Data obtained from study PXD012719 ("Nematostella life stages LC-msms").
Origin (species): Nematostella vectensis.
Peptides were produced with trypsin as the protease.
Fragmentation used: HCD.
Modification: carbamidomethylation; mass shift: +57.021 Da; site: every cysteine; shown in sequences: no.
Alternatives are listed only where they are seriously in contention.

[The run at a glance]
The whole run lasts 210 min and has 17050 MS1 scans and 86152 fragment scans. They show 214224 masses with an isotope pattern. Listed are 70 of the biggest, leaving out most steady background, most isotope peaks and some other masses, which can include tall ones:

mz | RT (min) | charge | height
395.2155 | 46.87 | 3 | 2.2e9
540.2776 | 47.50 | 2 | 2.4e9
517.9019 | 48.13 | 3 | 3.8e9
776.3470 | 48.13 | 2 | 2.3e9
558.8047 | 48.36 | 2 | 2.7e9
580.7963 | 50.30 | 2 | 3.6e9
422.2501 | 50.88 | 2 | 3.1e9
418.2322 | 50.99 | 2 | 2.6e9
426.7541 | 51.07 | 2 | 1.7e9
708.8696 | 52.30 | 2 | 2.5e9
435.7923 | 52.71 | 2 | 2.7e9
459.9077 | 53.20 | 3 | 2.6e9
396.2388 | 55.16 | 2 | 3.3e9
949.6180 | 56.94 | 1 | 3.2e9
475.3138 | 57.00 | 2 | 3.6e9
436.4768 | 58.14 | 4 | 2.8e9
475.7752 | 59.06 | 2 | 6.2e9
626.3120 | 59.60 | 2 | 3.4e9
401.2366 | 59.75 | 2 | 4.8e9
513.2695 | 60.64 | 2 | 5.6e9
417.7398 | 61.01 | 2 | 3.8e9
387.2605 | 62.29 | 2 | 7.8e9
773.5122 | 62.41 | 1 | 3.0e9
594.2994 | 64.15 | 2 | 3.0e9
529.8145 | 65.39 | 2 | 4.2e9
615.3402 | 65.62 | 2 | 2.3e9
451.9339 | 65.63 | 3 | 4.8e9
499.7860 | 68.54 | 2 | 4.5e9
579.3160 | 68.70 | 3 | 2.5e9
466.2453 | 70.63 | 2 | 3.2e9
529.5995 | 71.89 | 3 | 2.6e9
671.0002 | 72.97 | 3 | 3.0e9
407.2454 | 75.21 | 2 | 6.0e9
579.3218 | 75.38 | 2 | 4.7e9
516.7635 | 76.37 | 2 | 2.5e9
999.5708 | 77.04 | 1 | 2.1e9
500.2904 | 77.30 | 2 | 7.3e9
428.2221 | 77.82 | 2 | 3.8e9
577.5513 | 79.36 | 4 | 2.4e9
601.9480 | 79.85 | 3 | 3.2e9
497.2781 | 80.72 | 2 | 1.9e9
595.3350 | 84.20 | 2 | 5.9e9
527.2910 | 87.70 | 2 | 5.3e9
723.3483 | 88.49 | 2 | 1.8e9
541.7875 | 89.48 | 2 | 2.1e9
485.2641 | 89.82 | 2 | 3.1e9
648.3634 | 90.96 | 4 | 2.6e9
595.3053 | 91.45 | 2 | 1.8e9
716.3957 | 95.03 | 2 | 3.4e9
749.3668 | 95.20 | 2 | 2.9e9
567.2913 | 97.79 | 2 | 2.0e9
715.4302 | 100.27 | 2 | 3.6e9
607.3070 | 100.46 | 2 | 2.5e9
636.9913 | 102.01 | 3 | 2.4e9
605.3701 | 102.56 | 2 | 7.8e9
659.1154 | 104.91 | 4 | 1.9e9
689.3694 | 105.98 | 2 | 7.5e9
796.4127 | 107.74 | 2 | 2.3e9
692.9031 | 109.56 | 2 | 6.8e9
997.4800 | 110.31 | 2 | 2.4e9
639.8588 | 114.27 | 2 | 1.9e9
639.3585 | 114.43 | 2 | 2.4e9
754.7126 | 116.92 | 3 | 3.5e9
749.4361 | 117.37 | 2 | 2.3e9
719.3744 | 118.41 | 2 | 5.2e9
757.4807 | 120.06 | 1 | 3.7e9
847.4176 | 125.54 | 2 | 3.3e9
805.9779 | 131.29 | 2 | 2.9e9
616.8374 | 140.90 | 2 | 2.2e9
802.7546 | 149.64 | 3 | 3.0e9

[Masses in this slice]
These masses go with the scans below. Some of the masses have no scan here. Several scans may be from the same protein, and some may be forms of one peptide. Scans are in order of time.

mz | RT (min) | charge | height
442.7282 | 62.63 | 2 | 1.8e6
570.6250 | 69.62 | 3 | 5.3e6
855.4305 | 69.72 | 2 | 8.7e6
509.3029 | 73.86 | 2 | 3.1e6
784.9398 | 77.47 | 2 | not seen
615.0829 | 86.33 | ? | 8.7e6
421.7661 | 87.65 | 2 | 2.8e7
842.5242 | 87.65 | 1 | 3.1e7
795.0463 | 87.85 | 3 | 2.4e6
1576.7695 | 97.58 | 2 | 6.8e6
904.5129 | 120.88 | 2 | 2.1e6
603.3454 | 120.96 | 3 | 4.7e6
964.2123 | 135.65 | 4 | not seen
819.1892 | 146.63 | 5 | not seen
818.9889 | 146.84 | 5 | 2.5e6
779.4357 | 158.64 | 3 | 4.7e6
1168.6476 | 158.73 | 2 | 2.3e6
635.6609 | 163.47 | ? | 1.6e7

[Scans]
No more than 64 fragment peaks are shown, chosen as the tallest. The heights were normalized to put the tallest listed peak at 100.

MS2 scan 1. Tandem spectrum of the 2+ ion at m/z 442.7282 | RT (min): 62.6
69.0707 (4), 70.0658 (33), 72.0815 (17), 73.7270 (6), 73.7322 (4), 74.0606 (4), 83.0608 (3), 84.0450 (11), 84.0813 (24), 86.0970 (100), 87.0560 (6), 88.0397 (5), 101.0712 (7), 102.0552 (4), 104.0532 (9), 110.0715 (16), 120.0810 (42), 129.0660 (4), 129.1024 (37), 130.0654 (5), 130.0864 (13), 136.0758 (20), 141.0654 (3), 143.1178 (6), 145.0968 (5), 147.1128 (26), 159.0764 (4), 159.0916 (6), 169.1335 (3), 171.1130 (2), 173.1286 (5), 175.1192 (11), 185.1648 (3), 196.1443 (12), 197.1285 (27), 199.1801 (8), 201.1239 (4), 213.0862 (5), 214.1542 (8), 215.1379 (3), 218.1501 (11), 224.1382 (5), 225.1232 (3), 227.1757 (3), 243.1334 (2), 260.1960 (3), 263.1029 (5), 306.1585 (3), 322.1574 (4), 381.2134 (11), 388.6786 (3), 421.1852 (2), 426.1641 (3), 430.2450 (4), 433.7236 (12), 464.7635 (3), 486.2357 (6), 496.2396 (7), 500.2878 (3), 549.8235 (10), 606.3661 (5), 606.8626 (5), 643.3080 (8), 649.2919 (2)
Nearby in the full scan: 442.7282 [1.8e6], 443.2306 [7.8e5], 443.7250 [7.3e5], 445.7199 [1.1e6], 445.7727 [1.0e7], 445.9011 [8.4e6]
Interpreted peaks:
Imm-Q-NH3: 84.0450
Imm-K-NH3: 84.0813
Imm-L/I: 86.0970
Imm-D: 88.0397
a1: 101.0712
Imm-F: 120.0810
y1-H2O: 129.1024
y1-NH3: 130.0864
Imm-Y: 136.0758
y1: 147.1128
y2-NH3: 201.1239
a2: 214.1542
y2: 218.1501
b2-H2O: 224.1382
b2-NH3: 225.1232
int. FD: 263.1029
y5 2+: 322.1574
y3: 381.2134
int. FDY: 426.1641
parent-H2O 2+: 433.7236
b4-H2O: 486.2357
y4: 496.2396
y5: 643.3080
b5-H2O: 649.2919
Peptide call: QIFDYAK
Estimated probability: 99%

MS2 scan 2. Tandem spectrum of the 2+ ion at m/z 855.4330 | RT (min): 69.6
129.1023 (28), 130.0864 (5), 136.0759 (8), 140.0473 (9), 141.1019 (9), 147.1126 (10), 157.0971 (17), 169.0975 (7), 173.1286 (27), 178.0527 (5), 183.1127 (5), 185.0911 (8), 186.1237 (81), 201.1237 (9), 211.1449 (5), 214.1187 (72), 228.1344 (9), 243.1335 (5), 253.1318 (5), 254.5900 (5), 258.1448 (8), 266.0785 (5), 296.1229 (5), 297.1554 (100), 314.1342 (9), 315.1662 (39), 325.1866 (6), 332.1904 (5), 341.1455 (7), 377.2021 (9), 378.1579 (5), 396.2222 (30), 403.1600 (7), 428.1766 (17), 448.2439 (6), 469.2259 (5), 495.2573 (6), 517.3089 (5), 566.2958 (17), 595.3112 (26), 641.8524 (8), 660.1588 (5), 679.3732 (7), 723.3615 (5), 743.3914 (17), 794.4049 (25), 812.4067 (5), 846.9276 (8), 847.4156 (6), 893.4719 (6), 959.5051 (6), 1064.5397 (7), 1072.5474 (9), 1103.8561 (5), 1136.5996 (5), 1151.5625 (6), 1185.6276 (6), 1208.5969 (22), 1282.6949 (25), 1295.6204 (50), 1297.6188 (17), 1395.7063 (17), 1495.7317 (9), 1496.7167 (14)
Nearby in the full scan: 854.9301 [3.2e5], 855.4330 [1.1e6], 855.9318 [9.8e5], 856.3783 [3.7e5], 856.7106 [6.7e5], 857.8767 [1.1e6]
Interpreted peaks:
y1-H2O: 129.1023
y1-NH3: 130.0864
Imm-Y: 136.0759
y1: 147.1126
a2: 157.0971
b2: 185.0911
y2-NH3: 201.1237
b3-H2O: 296.1229
b3: 314.1342
y3-NH3: 315.1662
int. NPL: 325.1866
y3: 332.1904
int. PEN: 341.1455
int. PLNA: 396.2222
b4: 428.1766
y4: 495.2573
y5: 566.2958
y12 2+: 641.8524
y6: 679.3732
parent-NH3 2+: 846.9276
y10: 1072.5474
y11: 1185.6276
y12: 1282.6949
Peptide call: SPENPLNAAHLAYNAK
Estimated probability: 99%
Another precursor seems to contribute: NVTVSGSGNVAQFATEK (2+), giving b2 214.1187, y3 377.2021, y5 595.3112, y6 723.3615, y7 794.4049, y8 893.4719, y10 1064.5397, y11 1151.5625, y13 1295.6204, y15 1495.7317

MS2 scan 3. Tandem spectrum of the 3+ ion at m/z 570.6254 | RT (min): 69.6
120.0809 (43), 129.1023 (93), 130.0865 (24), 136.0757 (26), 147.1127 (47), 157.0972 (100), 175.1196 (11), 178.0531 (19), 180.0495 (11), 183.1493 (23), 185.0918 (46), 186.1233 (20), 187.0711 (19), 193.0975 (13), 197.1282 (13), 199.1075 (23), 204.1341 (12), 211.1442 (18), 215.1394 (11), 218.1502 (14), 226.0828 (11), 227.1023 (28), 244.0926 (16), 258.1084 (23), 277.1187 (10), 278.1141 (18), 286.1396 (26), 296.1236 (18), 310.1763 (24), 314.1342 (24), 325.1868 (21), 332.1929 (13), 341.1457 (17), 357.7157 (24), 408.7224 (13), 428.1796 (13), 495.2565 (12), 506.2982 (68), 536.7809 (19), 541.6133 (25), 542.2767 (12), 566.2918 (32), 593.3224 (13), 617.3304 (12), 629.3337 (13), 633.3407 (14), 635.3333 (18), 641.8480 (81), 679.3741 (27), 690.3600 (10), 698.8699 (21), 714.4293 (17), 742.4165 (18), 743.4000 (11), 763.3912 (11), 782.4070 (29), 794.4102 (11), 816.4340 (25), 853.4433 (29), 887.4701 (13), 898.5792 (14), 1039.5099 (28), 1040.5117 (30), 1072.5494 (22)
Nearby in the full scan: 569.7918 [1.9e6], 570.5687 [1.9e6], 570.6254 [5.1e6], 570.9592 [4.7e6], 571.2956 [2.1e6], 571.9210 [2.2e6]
The same neutral mass as scan 2, at another charge and at about the same time. Recurring here: that scan's b4, y1, y3, y4, y5, y6, y10 and y12 2+.
Interpreted peaks:
y1-H2O: 129.1023
y1-NH3: 130.0865
Imm-Y: 136.0757
y1: 147.1127
a2: 157.0972
int. PL-CO: 183.1493
b2: 185.0918
int. PE-CO: 199.1075
int. PL: 211.1442
y2: 218.1502
int. EN-H2O: 226.0828
int. PE: 227.1023
int. EN: 244.0926
int. YN: 278.1141
a3: 286.1396
b3-H2O: 296.1236
b3: 314.1342
int. NPL: 325.1868
y3: 332.1929
int. PEN: 341.1457
y7 2+: 408.7224
b4: 428.1796
y4: 495.2565
y10 2+: 536.7809
y15 3+: 541.6133
y5: 566.2918
y11 2+: 593.3224
y12-NH3 2+: 633.3407
y12 2+: 641.8480
y6: 679.3741
y13-NH3 2+: 690.3600
y13 2+: 698.8699
y14 2+: 763.3912
y7: 816.4340
y8: 887.4701
y10: 1072.5494
Peptide call: SPENPLNAAHLAYNAK
Estimated probability: 99%

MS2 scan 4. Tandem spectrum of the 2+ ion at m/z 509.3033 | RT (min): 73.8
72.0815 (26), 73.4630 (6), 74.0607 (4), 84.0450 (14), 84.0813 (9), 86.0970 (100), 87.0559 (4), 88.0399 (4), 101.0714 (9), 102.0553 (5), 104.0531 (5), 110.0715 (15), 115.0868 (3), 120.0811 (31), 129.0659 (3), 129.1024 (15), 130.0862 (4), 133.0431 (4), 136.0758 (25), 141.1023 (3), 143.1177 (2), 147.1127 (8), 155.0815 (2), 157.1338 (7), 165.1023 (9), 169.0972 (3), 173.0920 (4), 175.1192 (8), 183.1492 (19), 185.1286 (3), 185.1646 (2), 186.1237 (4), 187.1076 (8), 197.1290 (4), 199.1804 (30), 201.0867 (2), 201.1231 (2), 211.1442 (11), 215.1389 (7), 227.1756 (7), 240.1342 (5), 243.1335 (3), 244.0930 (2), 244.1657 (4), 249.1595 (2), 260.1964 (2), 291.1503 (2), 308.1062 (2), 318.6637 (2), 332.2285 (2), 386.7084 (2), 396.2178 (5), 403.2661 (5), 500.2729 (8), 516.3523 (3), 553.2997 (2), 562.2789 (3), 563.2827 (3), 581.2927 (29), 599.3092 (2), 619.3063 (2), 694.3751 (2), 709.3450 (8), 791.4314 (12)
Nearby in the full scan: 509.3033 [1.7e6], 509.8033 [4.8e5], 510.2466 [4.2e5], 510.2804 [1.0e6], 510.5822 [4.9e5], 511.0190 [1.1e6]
Interpreted peaks:
Imm-K-NH3: 84.0813
Imm-L/I: 86.0970
y1-H2O: 129.1024
y1-NH3: 130.0862
Imm-Y: 136.0758
y1: 147.1127
int. IP-CO: 183.1492
a2: 199.1804
int. IP: 211.1442
b2: 227.1756
y5 2+: 291.1503
y7 2+: 396.2178
b5-H2O: 516.3523
y5-H2O: 563.2827
y5: 581.2927
y6: 694.3751
y7: 791.4314
Peptide call: IIPLPSYSK
Estimated probability: 98%

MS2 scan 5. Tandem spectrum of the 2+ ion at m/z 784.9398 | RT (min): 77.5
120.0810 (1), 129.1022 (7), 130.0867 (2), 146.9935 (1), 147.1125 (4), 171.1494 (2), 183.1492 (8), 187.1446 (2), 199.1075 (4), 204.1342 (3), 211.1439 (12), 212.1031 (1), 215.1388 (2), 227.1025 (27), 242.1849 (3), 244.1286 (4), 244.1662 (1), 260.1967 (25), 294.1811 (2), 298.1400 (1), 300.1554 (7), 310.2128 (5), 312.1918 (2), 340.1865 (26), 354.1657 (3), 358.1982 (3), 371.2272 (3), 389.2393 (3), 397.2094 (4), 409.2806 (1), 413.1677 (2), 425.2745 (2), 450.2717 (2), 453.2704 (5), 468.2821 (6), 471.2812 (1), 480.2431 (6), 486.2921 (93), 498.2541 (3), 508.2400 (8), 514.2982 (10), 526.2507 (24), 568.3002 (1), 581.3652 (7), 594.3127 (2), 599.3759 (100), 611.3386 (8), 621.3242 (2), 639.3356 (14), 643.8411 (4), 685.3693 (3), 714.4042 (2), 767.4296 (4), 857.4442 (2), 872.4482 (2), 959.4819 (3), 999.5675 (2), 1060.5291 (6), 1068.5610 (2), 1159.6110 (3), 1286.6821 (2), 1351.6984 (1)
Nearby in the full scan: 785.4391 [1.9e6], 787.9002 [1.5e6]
Interpreted peaks:
y1-H2O: 129.1022
y1-NH3: 130.0867
y1: 147.1125
a2: 171.1494
y2: 204.1342
b4: 409.2806
y10 2+: 480.2431
y5: 514.2982
y14 2+: 685.3693
y9: 872.4482
y10: 959.4819
y11: 1060.5291
Peptide call: VVPLVTSGSVDPNVGK via the M+1 peak
Estimated probability: 90%

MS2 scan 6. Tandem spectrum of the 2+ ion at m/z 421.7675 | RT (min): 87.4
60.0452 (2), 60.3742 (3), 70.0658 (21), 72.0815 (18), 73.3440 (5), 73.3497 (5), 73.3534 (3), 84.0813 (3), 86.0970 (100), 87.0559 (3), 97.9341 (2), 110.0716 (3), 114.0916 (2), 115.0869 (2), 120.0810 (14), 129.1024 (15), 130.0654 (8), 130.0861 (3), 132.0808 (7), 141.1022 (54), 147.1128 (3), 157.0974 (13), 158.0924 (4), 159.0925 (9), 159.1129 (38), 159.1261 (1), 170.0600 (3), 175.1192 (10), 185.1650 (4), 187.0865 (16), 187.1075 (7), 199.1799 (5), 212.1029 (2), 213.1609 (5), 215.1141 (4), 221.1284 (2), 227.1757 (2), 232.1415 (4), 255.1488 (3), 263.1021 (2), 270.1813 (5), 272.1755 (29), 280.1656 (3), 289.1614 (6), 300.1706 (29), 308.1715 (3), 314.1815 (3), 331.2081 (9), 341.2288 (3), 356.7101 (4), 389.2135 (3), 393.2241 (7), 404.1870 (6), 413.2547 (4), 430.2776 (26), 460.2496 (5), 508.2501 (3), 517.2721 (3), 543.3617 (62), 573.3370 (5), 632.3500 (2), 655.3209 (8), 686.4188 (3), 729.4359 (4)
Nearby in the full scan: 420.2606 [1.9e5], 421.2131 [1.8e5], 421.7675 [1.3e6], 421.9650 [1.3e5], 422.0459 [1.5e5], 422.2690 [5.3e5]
Interpreted peaks:
Imm-V: 72.0815
Imm-L/I: 86.0970
int. VG-CO: 129.1024
int. VG: 157.0974
y1-NH3: 158.0924
Imm-W: 159.0925
y1: 175.1192
int. LV-CO: 185.1650
int. LL-CO: 199.1799
int. LV: 213.1609
y2-NH3: 215.1141
int. LL: 227.1757
y2: 232.1415
a2: 272.1755
b2: 300.1706
y3-NH3: 314.1815
y3: 331.2081
b3: 413.2547
y4: 430.2776
y5: 543.3617
Peptide call: WLLVVGR
Estimated probability: 99%

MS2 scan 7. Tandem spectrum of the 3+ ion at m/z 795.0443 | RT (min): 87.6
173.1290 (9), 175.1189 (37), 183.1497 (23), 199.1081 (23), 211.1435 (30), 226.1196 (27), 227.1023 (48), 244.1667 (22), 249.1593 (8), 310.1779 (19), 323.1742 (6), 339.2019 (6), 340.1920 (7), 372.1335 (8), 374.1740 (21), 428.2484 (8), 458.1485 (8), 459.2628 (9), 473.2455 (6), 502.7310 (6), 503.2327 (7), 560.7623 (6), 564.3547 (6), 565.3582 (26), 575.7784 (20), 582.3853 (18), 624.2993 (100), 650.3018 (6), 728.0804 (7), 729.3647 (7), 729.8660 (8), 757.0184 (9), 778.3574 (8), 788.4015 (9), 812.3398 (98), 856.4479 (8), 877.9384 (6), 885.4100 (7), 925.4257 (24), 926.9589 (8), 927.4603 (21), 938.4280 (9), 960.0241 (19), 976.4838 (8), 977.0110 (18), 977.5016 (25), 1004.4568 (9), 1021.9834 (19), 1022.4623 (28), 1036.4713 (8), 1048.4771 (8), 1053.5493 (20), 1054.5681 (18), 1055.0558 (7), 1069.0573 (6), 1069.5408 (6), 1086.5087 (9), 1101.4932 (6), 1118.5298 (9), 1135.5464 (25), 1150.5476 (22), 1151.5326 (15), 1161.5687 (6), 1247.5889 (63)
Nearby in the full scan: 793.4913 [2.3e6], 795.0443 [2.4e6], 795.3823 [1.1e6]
Interpreted peaks:
a2: 183.1497
int. PE-CO: 199.1081
b2: 211.1435
int. PQ: 226.1196
int. PE: 227.1023
y2: 310.1779
int. PPQ: 323.1742
int. PQL: 339.2019
b3: 340.1920
int. PNC: 372.1335
int. PEF: 374.1740
y9 2+: 575.7784
y10 2+: 624.2993
b12 2+: 729.3647
b12 2+ isotope: 729.8660
y18 3+: 757.0184
y6: 812.3398
y7: 925.4257
y16 2+: 1021.9834
y8-NH3: 1036.4713
y17 2+: 1086.5087
b18 2+: 1118.5298
b9: 1135.5464
y9: 1150.5476
y10: 1247.5889
Peptide call: LPEFYNNKEPPQLPNCMYK via the M+1 peak
Estimated probability: 90%

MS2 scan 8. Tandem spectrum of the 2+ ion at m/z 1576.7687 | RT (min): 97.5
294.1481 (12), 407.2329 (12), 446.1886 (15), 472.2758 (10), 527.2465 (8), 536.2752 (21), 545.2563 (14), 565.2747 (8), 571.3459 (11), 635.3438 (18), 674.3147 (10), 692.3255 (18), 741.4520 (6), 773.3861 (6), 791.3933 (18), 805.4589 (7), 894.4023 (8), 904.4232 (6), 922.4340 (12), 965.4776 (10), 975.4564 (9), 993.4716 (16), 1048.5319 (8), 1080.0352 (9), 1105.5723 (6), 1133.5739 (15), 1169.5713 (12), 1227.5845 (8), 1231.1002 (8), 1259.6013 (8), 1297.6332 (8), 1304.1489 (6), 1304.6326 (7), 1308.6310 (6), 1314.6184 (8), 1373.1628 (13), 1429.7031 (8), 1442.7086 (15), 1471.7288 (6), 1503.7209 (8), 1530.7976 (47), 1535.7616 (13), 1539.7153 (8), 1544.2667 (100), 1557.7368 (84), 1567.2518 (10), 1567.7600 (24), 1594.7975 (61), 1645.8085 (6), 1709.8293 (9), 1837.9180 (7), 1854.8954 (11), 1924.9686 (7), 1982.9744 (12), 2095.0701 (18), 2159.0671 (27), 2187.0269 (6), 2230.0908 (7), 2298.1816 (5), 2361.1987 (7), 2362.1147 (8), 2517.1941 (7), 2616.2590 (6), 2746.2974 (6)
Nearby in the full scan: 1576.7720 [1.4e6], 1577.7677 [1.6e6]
Interpreted peaks: no assignments
Peptide call: none found

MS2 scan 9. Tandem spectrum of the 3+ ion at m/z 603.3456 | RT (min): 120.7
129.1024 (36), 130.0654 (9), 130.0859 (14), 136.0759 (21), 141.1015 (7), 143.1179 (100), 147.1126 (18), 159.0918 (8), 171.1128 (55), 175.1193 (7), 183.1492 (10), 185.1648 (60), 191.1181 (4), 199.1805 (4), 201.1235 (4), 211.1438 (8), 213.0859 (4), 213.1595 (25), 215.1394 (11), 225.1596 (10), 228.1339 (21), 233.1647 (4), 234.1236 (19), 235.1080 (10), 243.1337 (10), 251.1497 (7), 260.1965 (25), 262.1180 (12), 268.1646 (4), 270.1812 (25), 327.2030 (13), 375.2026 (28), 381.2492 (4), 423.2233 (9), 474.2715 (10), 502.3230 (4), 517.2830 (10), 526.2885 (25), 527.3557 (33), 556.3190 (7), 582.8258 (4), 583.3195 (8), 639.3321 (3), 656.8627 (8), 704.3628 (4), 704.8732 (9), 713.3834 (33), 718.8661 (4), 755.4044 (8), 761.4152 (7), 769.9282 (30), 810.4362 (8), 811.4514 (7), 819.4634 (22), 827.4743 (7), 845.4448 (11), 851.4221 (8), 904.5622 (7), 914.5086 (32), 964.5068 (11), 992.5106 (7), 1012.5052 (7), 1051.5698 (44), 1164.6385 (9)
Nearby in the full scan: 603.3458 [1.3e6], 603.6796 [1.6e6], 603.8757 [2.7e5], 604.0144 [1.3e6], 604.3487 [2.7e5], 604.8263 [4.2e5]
Interpreted peaks:
y1-H2O: 129.1024
y1-NH3: 130.0859
a2: 143.1179
y1: 147.1126
Imm-W: 159.0918
b2: 171.1128
int. LV-CO: 185.1648
int. LV: 213.1595
int. IN: 228.1339
int. NF-CO: 234.1236
int. IH: 251.1497
y2: 260.1965
int. NF: 262.1180
int. PGL: 268.1646
b3: 270.1812
int. VIN: 327.2030
int. INF: 375.2026
int. PGLL: 381.2492
int. VINF: 474.2715
y9-H2O 2+: 517.2830
y9 2+: 526.2885
y5: 527.3557
y10 2+: 582.8258
y12-NH3 2+: 704.8732
y12 2+: 713.3834
y13-NH3 2+: 761.4152
y13 2+: 769.9282
y14 2+: 819.4634
y7: 827.4743
y8: 914.5086
y9: 1051.5698
Peptide call: GLVINFIHSNWPGLLK
Estimated probability: 99%

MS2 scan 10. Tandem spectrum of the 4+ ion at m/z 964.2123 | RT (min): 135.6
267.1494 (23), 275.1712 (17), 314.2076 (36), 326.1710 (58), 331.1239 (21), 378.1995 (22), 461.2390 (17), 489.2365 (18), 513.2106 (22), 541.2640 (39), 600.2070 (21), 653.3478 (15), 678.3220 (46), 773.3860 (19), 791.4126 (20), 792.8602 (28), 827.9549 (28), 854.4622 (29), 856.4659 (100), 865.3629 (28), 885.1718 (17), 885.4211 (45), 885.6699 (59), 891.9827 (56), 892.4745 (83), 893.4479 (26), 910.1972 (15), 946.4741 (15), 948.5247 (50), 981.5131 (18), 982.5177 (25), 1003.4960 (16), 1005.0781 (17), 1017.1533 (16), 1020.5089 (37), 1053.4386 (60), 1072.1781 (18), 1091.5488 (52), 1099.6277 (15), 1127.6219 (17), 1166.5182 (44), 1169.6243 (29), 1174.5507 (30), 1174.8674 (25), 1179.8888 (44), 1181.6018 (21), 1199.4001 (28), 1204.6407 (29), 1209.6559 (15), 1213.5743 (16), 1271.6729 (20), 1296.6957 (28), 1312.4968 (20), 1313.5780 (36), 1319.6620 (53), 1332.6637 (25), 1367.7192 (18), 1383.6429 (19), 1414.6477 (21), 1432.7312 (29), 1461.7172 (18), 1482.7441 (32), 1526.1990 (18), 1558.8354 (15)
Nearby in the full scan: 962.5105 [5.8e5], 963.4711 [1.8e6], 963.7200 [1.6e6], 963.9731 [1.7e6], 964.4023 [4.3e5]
Interpreted peaks:
b3: 314.2076
int. PDL: 326.1710
y4: 378.1995
int. PDLY: 489.2365
y5: 541.2640
y6: 678.3220
y7-H2O: 773.3860
y7: 791.4126
y31 4+: 885.4211
y31 4+ isotope: 885.6699
y9-NH3: 1003.4960
y9: 1020.5089
y10: 1091.5488
b11-H2O: 1169.6243
y11: 1204.6407
y12: 1319.6620
y24 2+: 1383.6429
y13: 1432.7312
Peptide call: TLVPDLYGNLTN[Deamidated]EDKACVDNWLDLAQTLHYGSSK via the M+2 peak
Estimated probability: 45%
Other candidates: TLVPDLYGNLTNEDKACVDN[Deamidated]WLDLAQTLHYGSSK via the M+2 peak [40%]; something else [15%]

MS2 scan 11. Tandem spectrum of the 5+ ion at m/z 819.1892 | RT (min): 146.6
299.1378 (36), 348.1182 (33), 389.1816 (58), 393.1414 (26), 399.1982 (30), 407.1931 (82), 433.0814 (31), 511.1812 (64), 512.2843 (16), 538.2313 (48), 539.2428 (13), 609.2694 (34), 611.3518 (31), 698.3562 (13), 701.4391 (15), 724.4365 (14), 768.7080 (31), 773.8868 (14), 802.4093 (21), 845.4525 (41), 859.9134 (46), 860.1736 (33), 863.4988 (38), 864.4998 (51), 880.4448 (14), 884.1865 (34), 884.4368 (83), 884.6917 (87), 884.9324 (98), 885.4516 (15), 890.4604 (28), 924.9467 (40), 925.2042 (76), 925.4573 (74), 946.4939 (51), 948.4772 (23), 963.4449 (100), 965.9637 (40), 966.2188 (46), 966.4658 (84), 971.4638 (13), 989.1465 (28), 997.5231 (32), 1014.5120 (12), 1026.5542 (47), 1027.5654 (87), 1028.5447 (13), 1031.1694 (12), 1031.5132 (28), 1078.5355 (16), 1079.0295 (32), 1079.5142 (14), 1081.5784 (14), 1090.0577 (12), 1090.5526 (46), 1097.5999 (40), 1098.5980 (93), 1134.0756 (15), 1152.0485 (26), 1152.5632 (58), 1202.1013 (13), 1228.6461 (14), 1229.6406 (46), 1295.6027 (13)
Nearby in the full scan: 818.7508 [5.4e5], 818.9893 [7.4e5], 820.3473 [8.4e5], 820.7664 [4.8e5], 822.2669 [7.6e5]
Interpreted peaks:
b3: 393.1414
y3: 399.1982
y4: 512.2843
y5: 611.3518
y6: 724.4365
y19 3+: 768.7080
y17 2+: 1014.5120
y26 3+: 1031.5132
y18 2+: 1079.0295
y19 2+: 1152.5632
y20 2+: 1202.1013
Peptide call: DNYYVDDIKDIADFVFEMDKQTYGHDN[Deamidated]LIVIHDK via the M+2 peak
Estimated probability: 50%
Other candidates: DNYYVDDIKDIADFVFEMDKQTYGHDNLIVIHDK via the M+3 peak [20%]; DNYYVDDIKDIADFVFEMDKQ[Deamidated]TYGHDNLIVIHDK via the M+2 peak [15%]

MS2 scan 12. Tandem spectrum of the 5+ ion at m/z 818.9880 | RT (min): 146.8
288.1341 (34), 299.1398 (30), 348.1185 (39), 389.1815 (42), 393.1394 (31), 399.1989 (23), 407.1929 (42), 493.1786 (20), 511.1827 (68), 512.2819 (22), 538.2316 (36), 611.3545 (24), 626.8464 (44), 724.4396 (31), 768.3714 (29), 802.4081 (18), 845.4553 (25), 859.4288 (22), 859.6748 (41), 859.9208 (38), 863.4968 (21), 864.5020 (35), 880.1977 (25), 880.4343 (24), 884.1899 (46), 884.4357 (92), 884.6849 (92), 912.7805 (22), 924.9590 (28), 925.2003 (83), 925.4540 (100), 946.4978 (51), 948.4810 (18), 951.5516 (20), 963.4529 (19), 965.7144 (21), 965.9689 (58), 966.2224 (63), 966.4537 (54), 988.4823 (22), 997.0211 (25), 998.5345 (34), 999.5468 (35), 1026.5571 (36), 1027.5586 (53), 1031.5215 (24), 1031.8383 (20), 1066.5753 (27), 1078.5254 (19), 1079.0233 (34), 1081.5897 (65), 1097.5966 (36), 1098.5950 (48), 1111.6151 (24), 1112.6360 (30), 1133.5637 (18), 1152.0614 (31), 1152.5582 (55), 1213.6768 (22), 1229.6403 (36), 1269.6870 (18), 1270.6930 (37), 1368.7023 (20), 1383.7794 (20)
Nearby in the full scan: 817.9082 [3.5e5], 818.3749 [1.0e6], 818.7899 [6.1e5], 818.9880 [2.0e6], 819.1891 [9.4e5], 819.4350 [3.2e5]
Interpreted peaks:
b3: 393.1394
y3: 399.1989
y4: 512.2819
y5: 611.3545
y6: 724.4396
y19 3+: 768.3714
y16 2+: 948.4810
y8: 951.5516
y25 3+: 988.4823
y9: 1066.5753
y18 2+: 1078.5254
y18 2+ isotope: 1079.0233
y19 2+: 1152.0614
y19 2+ isotope: 1152.5582
Peptide call: DNYYVDDIKDIADFVFEMDKQTYGHDNLIVIHDK via the M+2 peak
Estimated probability: 80%
Other candidates: DN[Deamidated]YYVDDIKDIADFVFEMDKQTYGHDNLIVIHDK via the M+1 peak [5%]; something else [15%]

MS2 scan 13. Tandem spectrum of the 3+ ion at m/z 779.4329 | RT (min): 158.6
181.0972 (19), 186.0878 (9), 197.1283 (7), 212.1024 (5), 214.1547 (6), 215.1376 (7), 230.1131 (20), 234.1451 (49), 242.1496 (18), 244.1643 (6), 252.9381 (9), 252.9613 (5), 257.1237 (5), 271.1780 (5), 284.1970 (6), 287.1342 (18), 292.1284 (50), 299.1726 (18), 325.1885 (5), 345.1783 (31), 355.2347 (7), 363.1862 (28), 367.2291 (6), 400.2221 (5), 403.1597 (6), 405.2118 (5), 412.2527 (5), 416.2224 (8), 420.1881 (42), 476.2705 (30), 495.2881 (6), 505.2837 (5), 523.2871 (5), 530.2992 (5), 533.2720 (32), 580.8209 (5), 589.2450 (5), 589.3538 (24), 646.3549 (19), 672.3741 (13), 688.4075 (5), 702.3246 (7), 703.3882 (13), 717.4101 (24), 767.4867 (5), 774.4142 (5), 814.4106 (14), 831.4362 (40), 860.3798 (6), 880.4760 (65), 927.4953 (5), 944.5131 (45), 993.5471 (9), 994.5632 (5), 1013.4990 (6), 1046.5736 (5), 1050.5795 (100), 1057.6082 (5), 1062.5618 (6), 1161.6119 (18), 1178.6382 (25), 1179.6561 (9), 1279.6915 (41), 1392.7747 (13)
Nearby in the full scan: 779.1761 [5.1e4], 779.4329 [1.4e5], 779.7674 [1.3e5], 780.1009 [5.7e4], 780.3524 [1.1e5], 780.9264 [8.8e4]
Interpreted peaks:
int. QG: 186.0878
int. IT-H2O: 197.1283
int. TQ-H2O: 212.1024
int. QI-CO: 214.1547
int. IT: 215.1376
int. TQ: 230.1131
y2: 234.1451
int. QI: 242.1496
int. QQ: 257.1237
int. GLI: 284.1970
int. TQG: 287.1342
b2: 292.1284
int. IQG: 299.1726
y3-H2O: 345.1783
int. QII: 355.2347
y3: 363.1862
b3-NH3: 403.1597
int. LYQ: 405.2118
int. IIQG: 412.2527
b3: 420.1881
y4: 476.2705
b4: 533.2720
y10-H2O 2+: 580.8209
y5: 589.3538
b5: 646.3549
y6: 717.4101
b6: 774.4142
b7-NH3: 814.4106
b7: 831.4362
y7: 880.4760
b8-NH3: 927.4953
b8: 944.5131
y8: 993.5471
y9: 1050.5795
b9: 1057.6082
y10-NH3: 1161.6119
y10: 1178.6382
y11: 1279.6915
y12: 1392.7747
Peptide call: YQQIIQGLITQGLYQLLESK
Estimated probability: 99%

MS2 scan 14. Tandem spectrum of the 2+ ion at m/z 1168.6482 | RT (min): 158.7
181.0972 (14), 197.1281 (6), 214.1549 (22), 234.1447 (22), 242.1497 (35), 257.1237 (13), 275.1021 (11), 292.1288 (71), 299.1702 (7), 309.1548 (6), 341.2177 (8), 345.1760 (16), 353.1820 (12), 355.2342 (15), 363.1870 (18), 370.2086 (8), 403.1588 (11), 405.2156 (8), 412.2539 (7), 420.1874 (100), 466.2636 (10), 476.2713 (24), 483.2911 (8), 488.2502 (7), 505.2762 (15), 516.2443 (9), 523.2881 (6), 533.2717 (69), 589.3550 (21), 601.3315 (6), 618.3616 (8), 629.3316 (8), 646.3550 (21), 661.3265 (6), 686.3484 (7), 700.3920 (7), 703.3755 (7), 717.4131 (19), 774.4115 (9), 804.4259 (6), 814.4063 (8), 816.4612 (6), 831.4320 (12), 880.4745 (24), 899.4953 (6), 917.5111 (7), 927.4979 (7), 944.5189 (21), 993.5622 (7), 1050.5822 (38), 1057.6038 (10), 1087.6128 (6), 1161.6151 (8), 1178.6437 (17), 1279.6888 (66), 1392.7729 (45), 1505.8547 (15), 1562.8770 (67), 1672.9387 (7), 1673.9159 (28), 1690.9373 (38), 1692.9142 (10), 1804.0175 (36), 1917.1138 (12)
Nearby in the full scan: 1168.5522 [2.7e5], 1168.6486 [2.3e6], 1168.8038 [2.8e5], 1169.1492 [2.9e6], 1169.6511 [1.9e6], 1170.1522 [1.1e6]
The same neutral mass as scan 13, at another charge and at about the same time. Shared peaks include that scan's y5, y6, y7, y8, y9, y10, y11 and y12.
Interpreted peaks:
int. QI-CO: 214.1549
y2: 234.1447
int. QI: 242.1497
int. QQ: 257.1237
b2-NH3: 275.1021
b2: 292.1288
int. IQG: 299.1702
y3-H2O: 345.1760
int. QII: 355.2342
y3: 363.1870
int. QQI: 370.2086
b3-NH3: 403.1588
int. LYQ: 405.2156
int. IIQG: 412.2539
b3: 420.1874
y4: 476.2713
int. QQII: 483.2911
a4: 505.2762
b4-NH3: 516.2443
b4: 533.2717
y5: 589.3550
a5: 618.3616
b5-NH3: 629.3316
b5: 646.3550
y6-NH3: 700.3920
y6: 717.4131
b6: 774.4115
b7-NH3: 814.4063
b7: 831.4320
y7: 880.4745
b8-NH3: 927.4979
b8: 944.5189
y8: 993.5622
y9: 1050.5822
b9: 1057.6038
y10-NH3: 1161.6151
y10: 1178.6437
y11: 1279.6888
y12: 1392.7729
y13: 1505.8547
y14: 1562.8770
y15-H2O: 1672.9387
y15-NH3: 1673.9159
y15: 1690.9373
y16: 1804.0175
y17: 1917.1138
Peptide call: YQQIIQGLITQGLYQLLESK
Estimated probability: 99%

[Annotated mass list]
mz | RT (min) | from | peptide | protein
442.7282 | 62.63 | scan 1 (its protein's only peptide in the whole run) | QIFDYAK | FUN14 domain-containing protein 1 (A7SUB5) (rests on one peptide)
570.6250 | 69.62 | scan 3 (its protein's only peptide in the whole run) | SPENPLNAAHLAYNAK | Coiled-coil domain-containing protein (A7RS85) (rests on one peptide)
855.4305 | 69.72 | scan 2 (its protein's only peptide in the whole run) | SPENPLNAAHLAYNAK | Coiled-coil domain-containing protein (A7RS85) (rests on one peptide)
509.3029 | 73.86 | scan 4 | IIPLPSYSK | Agmatine deiminase (A7SR61)
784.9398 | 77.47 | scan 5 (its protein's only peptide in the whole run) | VVPLVTSGSVDPNVGK via the M+1 peak | Corrinoid adenosyltransferase MMAB (A7RLY1) (rests on one peptide)
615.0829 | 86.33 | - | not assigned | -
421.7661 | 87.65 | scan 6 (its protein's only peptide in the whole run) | WLLVVGR | Major facilitator superfamily (MFS) profile domain-containing protein (A7SHW3) (rests on one peptide)
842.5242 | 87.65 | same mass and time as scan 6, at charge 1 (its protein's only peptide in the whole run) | WLLVVGR | Major facilitator superfamily (MFS) profile domain-containing protein (A7SHW3) (rests on one peptide)
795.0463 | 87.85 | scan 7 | LPEFYNNKEPPQLPNCMYK via the M+1 peak | AIMP2 thioredoxin-like domain-containing protein (A7RUH6)
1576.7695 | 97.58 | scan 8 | not assigned | -
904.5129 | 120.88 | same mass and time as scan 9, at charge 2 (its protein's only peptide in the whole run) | GLVINFIHSNWPGLLK | DNA topoisomerase (ATP-hydrolyzing) (A7RUU4) (rests on one peptide)
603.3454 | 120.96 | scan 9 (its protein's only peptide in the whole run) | GLVINFIHSNWPGLLK | DNA topoisomerase (ATP-hydrolyzing) (A7RUU4) (rests on one peptide)
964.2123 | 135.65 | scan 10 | TLVPDLYGNLTN[Deamidated]EDKACVDNWLDLAQTLHYGSSK via the M+2 peak (uncertain) | AIMP2 thioredoxin-like domain-containing protein (A7RUH6)
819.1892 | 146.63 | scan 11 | DNYYVDDIKDIADFVFEMDKQTYGHDN[Deamidated]LIVIHDK via the M+2 peak (uncertain) | Agmatine deiminase (A7SR61)
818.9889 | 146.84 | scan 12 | DNYYVDDIKDIADFVFEMDKQTYGHDNLIVIHDK via the M+2 peak (uncertain) | Agmatine deiminase (A7SR61)
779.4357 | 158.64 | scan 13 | YQQIIQGLITQGLYQLLESK | V-type proton ATPase subunit E (A7SAS6)
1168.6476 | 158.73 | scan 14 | YQQIIQGLITQGLYQLLESK | V-type proton ATPase subunit E (A7SAS6)
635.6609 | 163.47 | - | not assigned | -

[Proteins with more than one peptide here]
- Scans 4, 11 and 12: 2 peptides of Agmatine deiminase (NEMVEDRAFT_v1g246873, A7SR61). These scans cover residues 17-50 and 228-236 of its 341 residues.
- Scans 7 and 10: 2 peptides of AIMP2 thioredoxin-like domain-containing protein (NEMVEDRAFT_v1g240787, A7RUH6). These scans cover residues 12-30 and 194-227 of its 282 residues.